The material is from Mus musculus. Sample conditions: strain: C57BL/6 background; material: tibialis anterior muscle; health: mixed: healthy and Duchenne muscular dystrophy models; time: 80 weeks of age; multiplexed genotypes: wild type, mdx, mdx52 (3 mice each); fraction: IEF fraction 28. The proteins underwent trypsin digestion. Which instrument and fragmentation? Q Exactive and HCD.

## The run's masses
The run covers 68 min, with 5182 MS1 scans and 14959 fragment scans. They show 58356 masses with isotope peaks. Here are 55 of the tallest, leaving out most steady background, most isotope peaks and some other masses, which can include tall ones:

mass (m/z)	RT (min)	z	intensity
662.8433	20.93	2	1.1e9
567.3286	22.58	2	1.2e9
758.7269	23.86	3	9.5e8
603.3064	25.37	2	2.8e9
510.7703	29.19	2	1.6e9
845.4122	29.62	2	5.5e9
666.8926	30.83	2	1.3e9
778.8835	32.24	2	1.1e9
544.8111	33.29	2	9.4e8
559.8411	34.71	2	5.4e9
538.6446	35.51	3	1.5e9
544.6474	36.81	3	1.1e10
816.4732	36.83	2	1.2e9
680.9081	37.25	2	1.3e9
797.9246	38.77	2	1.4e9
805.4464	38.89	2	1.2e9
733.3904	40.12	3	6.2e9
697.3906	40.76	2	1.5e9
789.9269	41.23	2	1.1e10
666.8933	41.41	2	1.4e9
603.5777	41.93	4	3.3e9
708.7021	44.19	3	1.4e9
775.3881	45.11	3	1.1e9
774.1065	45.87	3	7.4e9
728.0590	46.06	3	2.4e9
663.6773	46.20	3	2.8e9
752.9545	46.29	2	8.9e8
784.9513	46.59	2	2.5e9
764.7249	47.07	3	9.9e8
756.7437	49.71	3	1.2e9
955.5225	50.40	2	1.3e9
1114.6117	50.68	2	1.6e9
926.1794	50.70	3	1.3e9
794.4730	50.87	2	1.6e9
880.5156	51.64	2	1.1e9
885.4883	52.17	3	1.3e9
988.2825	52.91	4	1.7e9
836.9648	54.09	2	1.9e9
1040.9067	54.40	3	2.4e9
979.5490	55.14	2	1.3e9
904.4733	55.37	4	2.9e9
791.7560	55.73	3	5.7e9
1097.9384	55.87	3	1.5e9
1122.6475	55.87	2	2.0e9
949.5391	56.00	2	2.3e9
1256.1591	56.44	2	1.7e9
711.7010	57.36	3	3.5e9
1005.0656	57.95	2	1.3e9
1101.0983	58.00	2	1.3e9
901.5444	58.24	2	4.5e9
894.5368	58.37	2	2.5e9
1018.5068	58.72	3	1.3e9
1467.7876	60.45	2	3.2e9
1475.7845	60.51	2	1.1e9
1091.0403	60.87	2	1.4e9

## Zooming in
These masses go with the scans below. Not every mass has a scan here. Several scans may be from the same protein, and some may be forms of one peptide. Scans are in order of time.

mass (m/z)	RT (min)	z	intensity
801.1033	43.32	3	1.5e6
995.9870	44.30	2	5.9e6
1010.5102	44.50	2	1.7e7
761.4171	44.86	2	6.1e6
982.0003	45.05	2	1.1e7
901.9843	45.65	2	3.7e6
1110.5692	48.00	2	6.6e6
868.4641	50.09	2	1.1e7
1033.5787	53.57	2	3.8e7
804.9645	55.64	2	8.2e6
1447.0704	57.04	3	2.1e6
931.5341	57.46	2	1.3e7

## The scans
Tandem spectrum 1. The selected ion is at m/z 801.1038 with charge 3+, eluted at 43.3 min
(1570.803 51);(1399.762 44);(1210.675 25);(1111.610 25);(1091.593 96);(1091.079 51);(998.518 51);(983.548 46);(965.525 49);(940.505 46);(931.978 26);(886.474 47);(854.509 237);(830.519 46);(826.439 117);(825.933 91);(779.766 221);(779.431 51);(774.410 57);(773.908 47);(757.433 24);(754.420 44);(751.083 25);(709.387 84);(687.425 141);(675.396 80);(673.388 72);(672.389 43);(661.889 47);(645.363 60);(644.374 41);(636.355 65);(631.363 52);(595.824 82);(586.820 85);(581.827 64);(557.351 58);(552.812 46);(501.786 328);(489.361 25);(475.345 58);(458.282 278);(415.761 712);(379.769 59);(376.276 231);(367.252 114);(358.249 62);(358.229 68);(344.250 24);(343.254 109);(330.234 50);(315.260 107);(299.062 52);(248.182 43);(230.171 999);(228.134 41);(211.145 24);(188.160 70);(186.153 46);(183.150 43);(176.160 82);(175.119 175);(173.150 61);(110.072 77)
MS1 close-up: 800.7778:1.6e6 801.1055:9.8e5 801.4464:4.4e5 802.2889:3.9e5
Explained peaks: y1 = 175.119, y5 = 644.374, y7 = 854.509, y8 = 983.548, y9 = 1111.610, y10 = 1210.675, y14 = 1570.803, b1 = 358.229, b2(2+) = 358.249, b3 = 830.519, b3(2+) = 415.761, b5(2+) = 501.786, b7(2+) = 595.824, b8(2+) = 645.363, b9(2+) = 709.387, b10(2+) = 773.908, b7-18(2+) = 586.820, b8-18(2+) = 636.355, b9-18 = 1399.762, a1 = 330.234, intact tag = 230.171, b10(2+)+i = 774.410
Plausible peptides: {"(+229.16)-QK(+229.16)N(+0.98)GDTSVQEPLLNLER isolated at M+1": "90%"}
From: Small ribosomal subunit protein mS34 (Mrps34, Q9JIK9)

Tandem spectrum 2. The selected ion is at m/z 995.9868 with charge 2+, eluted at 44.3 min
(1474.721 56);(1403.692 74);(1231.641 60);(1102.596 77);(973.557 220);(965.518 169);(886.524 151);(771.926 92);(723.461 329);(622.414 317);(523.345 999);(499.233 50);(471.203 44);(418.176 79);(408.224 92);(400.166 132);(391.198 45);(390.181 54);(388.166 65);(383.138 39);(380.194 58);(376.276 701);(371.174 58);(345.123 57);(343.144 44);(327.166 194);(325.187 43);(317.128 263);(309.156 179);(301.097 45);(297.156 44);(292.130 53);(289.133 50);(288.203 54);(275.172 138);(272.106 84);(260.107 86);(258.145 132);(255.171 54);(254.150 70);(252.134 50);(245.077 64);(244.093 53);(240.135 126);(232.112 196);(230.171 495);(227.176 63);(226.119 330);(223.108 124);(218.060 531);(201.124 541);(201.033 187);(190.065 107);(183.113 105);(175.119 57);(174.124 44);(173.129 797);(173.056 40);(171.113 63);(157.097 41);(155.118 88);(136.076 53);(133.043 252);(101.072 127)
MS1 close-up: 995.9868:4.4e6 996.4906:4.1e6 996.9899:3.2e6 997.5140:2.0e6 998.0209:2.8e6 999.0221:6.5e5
Explained peaks: y1 = 376.276, y2 = 523.345, y3 = 622.414, y4 = 723.461, y5 = 886.524, y6 = 973.557, y7 = 1102.596, y8 = 1231.641, y10 = 1403.692, y11 = 1474.721, b2 = 201.124, b3 = 258.145, b4 = 418.176, b2-18 = 183.113, b3-18 = 240.135, b4-18 = 400.166, b5-18 = 499.233, a2 = 173.129, a4 = 390.181, VG internal = 157.097, VA internal = 171.113, GD internal = 173.056, GC(+57.02)-28 internal = 190.065, GC(+57.02) internal = 218.060, C(+57.02)V-28 internal = 232.112, AGD internal = 244.093, DE internal = 245.077, C(+57.02)V internal = 260.107, VGC(+57.02) internal = 317.128, GC(+57.02)VA internal = 388.166, imm C(cam) = 133.043, imm Y = 136.076, intact tag = 230.171
Plausible peptides: {"TVGC(+57.02)VAGDEESYTVFK(+229.16)": "99%"}
From: Creatine kinase M-type (Ckm, P07310)

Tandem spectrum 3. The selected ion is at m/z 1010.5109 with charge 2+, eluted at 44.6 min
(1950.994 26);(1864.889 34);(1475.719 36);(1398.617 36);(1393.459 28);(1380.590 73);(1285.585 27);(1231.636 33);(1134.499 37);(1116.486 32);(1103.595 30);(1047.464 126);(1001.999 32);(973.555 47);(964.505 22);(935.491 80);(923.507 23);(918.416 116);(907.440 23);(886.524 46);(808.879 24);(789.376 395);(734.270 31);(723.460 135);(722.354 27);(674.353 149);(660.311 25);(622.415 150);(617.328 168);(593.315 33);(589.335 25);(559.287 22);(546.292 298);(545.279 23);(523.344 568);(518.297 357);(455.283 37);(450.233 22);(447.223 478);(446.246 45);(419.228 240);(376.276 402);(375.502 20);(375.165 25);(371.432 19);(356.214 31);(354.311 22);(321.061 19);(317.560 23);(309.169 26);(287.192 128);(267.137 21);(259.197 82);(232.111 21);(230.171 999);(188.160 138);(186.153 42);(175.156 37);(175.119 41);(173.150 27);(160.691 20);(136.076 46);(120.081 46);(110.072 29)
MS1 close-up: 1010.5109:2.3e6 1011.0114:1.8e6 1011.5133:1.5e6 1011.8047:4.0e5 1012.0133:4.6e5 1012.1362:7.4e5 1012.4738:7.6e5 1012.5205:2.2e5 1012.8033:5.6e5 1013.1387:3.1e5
Relative to scan 2, the neutral mass is about 29.05 Da heavier. The peaks in common include scan 2's y1, y2, y3, y4, y5, y6 and y8. Shifted by that mass: scan 2's b3 to 287.192 (b1 here), b4 to 447.223 (b2 here).
Explained peaks: y1 = 376.276, y2 = 523.344, y3 = 622.415, y4 = 723.460, y5 = 886.524, y6 = 973.555, y8 = 1231.636, b1 = 287.192, b2 = 447.223, b3 = 546.292, b4 = 617.328, b5 = 674.353, b6 = 789.376, b7 = 918.416, b8 = 1047.464, b9 = 1134.499, b11 = 1398.617, b9-18 = 1116.486, b11-18 = 1380.590, a1 = 259.197, a2 = 419.228, a3 = 518.297, a4 = 589.335, precursor-17(2+) = 1001.999, imm F = 120.081, imm Y = 136.076, intact tag = 230.171
Plausible peptides: {"(+229.16)-GC(+57.02)VAGDEESYTVFK(+229.16)": "99%"}
From: Creatine kinase M-type (Ckm, P07310)

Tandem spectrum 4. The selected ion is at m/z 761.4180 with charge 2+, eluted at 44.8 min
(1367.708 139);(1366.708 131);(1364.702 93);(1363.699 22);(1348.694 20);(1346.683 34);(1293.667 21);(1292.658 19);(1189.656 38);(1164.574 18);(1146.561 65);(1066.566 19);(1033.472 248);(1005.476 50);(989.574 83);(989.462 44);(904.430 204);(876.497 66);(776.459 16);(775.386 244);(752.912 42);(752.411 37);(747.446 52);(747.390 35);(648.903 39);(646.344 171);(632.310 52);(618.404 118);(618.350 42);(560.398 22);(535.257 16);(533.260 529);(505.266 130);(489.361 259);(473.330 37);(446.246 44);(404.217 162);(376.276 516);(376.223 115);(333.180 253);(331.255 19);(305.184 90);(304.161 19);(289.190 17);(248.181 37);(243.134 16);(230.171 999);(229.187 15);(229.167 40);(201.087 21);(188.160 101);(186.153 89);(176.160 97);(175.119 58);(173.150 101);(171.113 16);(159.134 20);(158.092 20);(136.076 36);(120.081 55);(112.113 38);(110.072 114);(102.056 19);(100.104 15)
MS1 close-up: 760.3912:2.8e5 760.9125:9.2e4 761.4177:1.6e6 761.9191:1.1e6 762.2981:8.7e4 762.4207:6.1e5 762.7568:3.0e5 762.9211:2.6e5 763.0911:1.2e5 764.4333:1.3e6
Explained peaks: y1 = 376.276, y2 = 489.361, y3 = 618.404, y4 = 747.446, y5 = 876.497, y6 = 989.574, y8 = 1189.656, b1 = 333.180, b2 = 404.217, b3 = 533.260, b4 = 646.344, b5 = 775.386, b6 = 904.430, b7 = 1033.472, b8 = 1146.561, a1 = 305.184, a2 = 376.223, a3 = 505.266, a4 = 618.350, a5 = 747.390, a7 = 1005.476, precursor-18(2+) = 752.411, AE internal = 201.087, EL internal = 243.134, imm E = 102.056, intact tag = 230.171, precursor-18(2+)+i = 752.912
Plausible peptides: {"(+229.16)-CAELEEELK(+229.16)": "99%"}
From: Tropomyosin alpha-1 chain (Tpm1, P58771)

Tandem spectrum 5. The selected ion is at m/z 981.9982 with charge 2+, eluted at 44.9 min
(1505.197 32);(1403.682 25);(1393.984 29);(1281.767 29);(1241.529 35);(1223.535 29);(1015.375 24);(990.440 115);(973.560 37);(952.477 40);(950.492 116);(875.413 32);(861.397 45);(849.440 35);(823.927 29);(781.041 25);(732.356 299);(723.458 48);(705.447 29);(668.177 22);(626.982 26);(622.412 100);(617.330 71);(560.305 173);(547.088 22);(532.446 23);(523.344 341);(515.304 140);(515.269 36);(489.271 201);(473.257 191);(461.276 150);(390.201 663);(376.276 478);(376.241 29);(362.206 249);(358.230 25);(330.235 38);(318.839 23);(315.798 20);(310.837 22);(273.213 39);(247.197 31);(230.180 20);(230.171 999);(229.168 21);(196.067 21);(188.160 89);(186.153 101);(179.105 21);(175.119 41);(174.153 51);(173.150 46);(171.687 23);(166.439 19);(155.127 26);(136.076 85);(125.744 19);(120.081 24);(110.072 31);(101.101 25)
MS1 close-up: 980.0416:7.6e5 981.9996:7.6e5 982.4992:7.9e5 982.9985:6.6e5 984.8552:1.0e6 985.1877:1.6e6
Compared with scan 2, this peptide measures about 27.98 Da lighter. Recurring here: that scan's y1, y2, y3, y4, y6 and y10. Moved by the same mass: scan 2's b4 to 390.201 (b1 here).
Explained peaks: y1 = 376.276, y2 = 523.344, y3 = 622.412, y4 = 723.458, y6 = 973.560, y10 = 1403.682, b1 = 390.201, b2 = 489.271, b3 = 560.305, b4 = 617.330, b5 = 732.356, b6 = 861.397, b7 = 990.440, y4-18 = 705.447, a1 = 362.206, a2 = 461.276, imm F = 120.081, imm Y = 136.076, intact tag = 230.171
Plausible peptides: {"(+229.16)-C(+57.02)VAGDEESYTVFK(+229.16)": "99%"}
From: Creatine kinase M-type (Ckm, P07310)

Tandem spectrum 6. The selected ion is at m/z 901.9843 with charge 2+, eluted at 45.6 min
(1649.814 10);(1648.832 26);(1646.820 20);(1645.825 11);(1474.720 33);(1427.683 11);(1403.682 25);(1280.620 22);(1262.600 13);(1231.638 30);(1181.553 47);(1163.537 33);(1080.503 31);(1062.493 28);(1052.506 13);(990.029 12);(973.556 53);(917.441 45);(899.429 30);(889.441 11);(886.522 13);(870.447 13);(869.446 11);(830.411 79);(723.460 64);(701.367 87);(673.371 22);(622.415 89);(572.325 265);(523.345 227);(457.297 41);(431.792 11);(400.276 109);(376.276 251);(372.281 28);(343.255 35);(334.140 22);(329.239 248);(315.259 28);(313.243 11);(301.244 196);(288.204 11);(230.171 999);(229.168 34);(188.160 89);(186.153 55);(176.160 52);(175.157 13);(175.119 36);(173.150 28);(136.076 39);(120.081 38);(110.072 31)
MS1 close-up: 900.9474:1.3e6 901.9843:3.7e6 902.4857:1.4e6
Compared with scan 5, the neutral mass is about 160.03 Da lighter. Recurring here: that scan's y1, y2, y3, y4, y6 and y10. Shifted by that mass: scan 5's b2 to 329.239 (b1 here), b3 to 400.276 (b2 here), b4 to 457.297 (b3 here), b5 to 572.325 (b4 here), b6 to 701.367 (b5 here).
Explained peaks: y1 = 376.276, y2 = 523.345, y3 = 622.415, y4 = 723.460, y5 = 886.522, y6 = 973.556, y8 = 1231.638, y10 = 1403.682, y11 = 1474.720, b1 = 329.239, b2 = 400.276, b3 = 457.297, b4 = 572.325, b5 = 701.367, b6 = 830.411, b7 = 917.441, b8 = 1080.503, b9 = 1181.553, b10 = 1280.620, b11 = 1427.683, b7-18 = 899.429, b8-18 = 1062.493, b9-18 = 1163.537, b10-18 = 1262.600, a1 = 301.244, a2 = 372.281, a5 = 673.371, a7 = 889.441, a8 = 1052.506, imm F = 120.081, imm Y = 136.076, intact tag = 230.171
Plausible peptides: {"(+229.16)-VAGDEESYTVFK(+229.16)": "99%"}
From: Creatine kinase M-type (Ckm, P07310)

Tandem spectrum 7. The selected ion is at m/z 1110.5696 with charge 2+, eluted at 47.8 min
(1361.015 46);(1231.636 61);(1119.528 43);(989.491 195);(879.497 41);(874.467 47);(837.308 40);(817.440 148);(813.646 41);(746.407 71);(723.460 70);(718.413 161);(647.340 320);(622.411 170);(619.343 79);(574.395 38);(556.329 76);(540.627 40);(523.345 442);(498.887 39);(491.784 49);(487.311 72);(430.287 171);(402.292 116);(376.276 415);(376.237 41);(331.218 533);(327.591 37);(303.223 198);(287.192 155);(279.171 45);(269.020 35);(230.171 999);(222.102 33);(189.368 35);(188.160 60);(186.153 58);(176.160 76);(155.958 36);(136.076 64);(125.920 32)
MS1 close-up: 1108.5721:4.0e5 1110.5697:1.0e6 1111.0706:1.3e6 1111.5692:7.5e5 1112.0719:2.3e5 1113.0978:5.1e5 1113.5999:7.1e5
Against scan 2, the neutral mass is about 229.17 Da heavier. Recurring here: that scan's y1, y2, y3, y4 and y8. Shifted by that mass: that scan's b2 to 430.287, b3 to 487.311, b4 to 647.340.
Explained peaks: y1 = 376.276, y2 = 523.345, y3 = 622.411, y4 = 723.460, y8 = 1231.636, b1 = 331.218, b2 = 430.287, b3 = 487.311, b4 = 647.340, b5 = 746.407, b6 = 817.440, b7 = 874.467, b8 = 989.491, a1 = 303.223, a2 = 402.292, a4 = 619.343, a5 = 718.413, imm Y = 136.076, intact tag = 230.171
Plausible peptides: {"(+229.16)-TVGC(+57.02)VAGDEESYTVFK(+229.16)": "99%"}
From: Creatine kinase M-type (Ckm, P07310)

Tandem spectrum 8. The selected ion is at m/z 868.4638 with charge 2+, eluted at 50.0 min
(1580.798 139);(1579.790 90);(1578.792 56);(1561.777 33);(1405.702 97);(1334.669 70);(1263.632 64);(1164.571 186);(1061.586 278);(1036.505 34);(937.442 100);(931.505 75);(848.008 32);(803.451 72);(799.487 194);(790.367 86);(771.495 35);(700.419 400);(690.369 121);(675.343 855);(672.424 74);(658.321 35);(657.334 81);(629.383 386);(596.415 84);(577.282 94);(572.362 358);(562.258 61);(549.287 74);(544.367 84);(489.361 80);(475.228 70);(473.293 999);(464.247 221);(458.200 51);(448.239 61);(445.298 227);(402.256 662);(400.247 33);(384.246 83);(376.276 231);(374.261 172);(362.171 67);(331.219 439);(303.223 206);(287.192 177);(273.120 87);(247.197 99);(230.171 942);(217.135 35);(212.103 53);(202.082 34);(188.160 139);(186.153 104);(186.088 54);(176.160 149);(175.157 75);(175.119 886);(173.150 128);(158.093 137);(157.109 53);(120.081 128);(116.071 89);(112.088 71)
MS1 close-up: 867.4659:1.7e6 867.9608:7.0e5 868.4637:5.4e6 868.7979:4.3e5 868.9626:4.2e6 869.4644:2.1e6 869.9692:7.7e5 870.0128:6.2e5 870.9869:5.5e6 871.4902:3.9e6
Explained peaks: y1 = 175.119, y4 = 475.228, y5 = 562.258, y6 = 675.343, y7 = 790.367, y8 = 937.442, y9 = 1036.505, y11 = 1164.571, y12 = 1263.632, y13 = 1334.669, y14 = 1405.702, b1 = 331.219, b2 = 402.256, b3 = 473.293, b4 = 572.362, b5 = 629.383, b6 = 700.419, b7 = 799.487, b9 = 1061.586, y1-18 = 157.109, y1-17 = 158.093, y2-17 = 273.120, y4-17 = 458.200, y6-18 = 657.334, y6-17 = 658.321, b2-18 = 384.246, a1 = 303.223, a2 = 374.261, a3 = 445.298, a4 = 544.367, a6 = 672.424, a7 = 771.495, NA internal = 186.088, SN internal = 202.082, VFD internal = 362.171, imm R-17 = 112.088, imm F = 120.081, intact tag = 230.171
Plausible peptides: {"(+229.16)-TAAVGAVFDISNADR": "99%"}
From: Creatine kinase M-type (Ckm, P07310)

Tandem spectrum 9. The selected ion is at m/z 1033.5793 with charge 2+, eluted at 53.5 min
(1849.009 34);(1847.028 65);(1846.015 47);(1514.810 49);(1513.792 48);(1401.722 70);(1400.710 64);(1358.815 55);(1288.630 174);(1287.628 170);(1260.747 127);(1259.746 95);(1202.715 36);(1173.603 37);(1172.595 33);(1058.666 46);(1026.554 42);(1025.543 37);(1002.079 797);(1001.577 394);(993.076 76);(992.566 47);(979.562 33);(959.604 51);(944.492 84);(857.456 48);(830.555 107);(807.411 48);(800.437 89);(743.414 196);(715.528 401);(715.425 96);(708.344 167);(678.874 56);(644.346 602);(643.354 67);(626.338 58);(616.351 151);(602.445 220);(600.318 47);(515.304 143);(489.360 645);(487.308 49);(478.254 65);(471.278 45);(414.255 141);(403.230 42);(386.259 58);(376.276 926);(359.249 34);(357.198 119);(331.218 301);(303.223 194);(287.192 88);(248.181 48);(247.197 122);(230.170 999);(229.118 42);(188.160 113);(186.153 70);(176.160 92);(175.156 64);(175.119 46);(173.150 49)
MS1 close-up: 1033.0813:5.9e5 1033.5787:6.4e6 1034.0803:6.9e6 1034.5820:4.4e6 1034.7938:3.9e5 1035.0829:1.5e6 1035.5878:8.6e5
Explained peaks: y1 = 376.276, y2 = 489.360, y3 = 602.445, y4 = 715.528, y5 = 830.555, y6 = 959.604, y7 = 1058.666, y9 = 1202.715, y10 = 1259.746, y11 = 1358.815, b1 = 331.218, b2 = 478.254, b4 = 708.344, b5 = 807.411, y1-17 = 359.249, b2-64 = 414.255, b3-64 = 515.304, b4-64 = 644.346, b5-64 = 743.414, b6-64 = 800.437, b7-64 = 857.456, b8-64 = 944.492, b10-64 = 1172.595, b11-64 = 1287.628, b12-64 = 1400.710, b13-64 = 1513.792, a1 = 303.223, precursor-64(2+) = 1001.577, intact tag = 230.170, precursor-64(2+)+i = 1002.079, b10-64+i = 1173.603, y10+i = 1260.747, b11-64+i = 1288.630, b12-64+i = 1401.722
Plausible peptides: {"(+229.16)-TM(+15.99)TEVGGSVEDLILK(+229.16)": "99%"}
From: Cathepsin D (Ctsd, P18242)

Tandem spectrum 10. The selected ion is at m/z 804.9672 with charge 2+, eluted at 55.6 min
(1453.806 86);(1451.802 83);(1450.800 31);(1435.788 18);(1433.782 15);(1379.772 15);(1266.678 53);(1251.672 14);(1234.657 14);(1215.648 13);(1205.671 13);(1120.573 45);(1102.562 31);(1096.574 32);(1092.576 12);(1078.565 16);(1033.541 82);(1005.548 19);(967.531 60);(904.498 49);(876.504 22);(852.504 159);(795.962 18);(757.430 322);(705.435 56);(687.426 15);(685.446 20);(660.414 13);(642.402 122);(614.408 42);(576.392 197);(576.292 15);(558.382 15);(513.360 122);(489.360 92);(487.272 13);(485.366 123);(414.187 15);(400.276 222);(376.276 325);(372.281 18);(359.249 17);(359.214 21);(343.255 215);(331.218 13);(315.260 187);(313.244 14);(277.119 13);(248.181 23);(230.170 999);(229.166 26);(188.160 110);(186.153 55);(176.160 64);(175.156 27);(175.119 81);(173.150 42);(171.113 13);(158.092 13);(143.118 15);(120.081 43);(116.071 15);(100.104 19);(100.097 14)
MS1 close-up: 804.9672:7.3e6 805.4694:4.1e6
Explained peaks: y1 = 376.276, y2 = 489.360, y3 = 576.392, y4 = 705.435, y5 = 852.504, y6 = 967.531, y7 = 1096.574, y9 = 1266.678, b1 = 343.255, b2 = 400.276, b3 = 513.360, b4 = 642.402, b5 = 757.430, b6 = 904.498, b7 = 1033.541, b8 = 1120.573, y1-17 = 359.249, y3-18 = 558.382, y4-18 = 687.426, y7-18 = 1078.565, b8-18 = 1102.562, b9-18 = 1215.648, a1 = 315.260, a2 = 372.281, a3 = 485.366, a4 = 614.408, a6 = 876.504, a7 = 1005.548, a8 = 1092.576, precursor-18(2+) = 795.962, GL-28 internal = 143.118, GL internal = 171.113, FE internal = 277.119, imm F = 120.081, intact tag = 230.170
Plausible peptides: {"(+229.16)-LGLEDFESLK(+229.16)": "99%"}
From: Serine/threonine-protein kinase 38 (Stk38, Q91VJ4)

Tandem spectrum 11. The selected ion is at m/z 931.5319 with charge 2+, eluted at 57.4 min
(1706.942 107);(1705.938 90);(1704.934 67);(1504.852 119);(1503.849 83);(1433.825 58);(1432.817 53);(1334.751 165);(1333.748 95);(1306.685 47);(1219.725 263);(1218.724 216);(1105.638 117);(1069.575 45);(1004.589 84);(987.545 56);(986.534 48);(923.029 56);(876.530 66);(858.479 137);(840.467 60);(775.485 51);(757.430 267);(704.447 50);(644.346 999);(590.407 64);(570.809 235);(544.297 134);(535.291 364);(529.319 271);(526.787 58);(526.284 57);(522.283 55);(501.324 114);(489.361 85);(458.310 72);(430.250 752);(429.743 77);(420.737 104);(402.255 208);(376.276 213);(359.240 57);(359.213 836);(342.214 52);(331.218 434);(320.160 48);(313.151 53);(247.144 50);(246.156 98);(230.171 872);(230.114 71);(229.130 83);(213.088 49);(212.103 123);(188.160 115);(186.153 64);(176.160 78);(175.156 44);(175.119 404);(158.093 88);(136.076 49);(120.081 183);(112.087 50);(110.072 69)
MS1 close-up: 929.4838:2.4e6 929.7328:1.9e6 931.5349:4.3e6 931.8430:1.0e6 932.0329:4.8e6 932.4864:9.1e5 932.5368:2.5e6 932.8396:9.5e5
Explained peaks: y1 = 175.119, y2 = 246.156, y3 = 359.240, y4 = 458.310, y6 = 704.447, y7 = 775.485, y8 = 876.530, y9 = 1004.589, y10 = 1105.638, y11 = 1218.724, y12 = 1333.748, y13 = 1432.817, b1 = 359.213, b2 = 430.250, b3 = 529.319, b4 = 644.346, b5 = 757.430, b6 = 858.479, b7 = 986.534, y1-17 = 158.093, y2-17 = 229.130, y3-17 = 342.214, b6-18 = 840.467, b8-18 = 1069.575, a1 = 331.218, a2 = 402.255, a3 = 501.324, precursor-17(2+) = 923.029, TQ-18 internal = 212.103, TQ internal = 230.114, FV internal = 247.144, TAF internal = 320.160, imm R-17 = 112.087, imm F = 120.081, intact tag = 230.171, b7+i = 987.545, y11+i = 1219.725, y13+i = 1433.825
Plausible peptides: {"(+229.16)-EAVDLTQTAFVVIAR": "99%"}
From: Phosphoacetylglucosamine mutase (Pgm3, Q9CYR6)

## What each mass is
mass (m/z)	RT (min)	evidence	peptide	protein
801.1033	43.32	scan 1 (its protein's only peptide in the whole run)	(+229.16)-QK(+229.16)N(+0.98)GDTSVQEPLLNLER isolated at M+1	Mrps34 (rests on one peptide)
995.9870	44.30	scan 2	TVGC(+57.02)VAGDEESYTVFK(+229.16)	Ckm
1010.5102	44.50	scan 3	(+229.16)-GC(+57.02)VAGDEESYTVFK(+229.16)	Ckm
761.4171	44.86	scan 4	(+229.16)-CAELEEELK(+229.16)	Tpm1
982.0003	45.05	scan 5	(+229.16)-C(+57.02)VAGDEESYTVFK(+229.16)	Ckm
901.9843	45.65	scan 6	(+229.16)-VAGDEESYTVFK(+229.16)	Ckm
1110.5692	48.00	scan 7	(+229.16)-TVGC(+57.02)VAGDEESYTVFK(+229.16)	Ckm
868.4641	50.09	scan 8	(+229.16)-TAAVGAVFDISNADR	Ckm
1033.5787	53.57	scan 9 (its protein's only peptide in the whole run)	(+229.16)-TM(+15.99)TEVGGSVEDLILK(+229.16)	Ctsd (rests on one peptide)
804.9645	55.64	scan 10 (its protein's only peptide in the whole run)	(+229.16)-LGLEDFESLK(+229.16)	Stk38 (rests on one peptide)
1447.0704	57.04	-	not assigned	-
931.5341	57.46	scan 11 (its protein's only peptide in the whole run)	(+229.16)-EAVDLTQTAFVVIAR	Pgm3 (rests on one peptide)

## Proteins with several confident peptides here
- Scans 2, 3, 5, 6, 7 and 8: 5 peptides of Creatine kinase M-type (Ckm, P07310). These scans cover residues 71-86 and 327-341 of its 381 residues.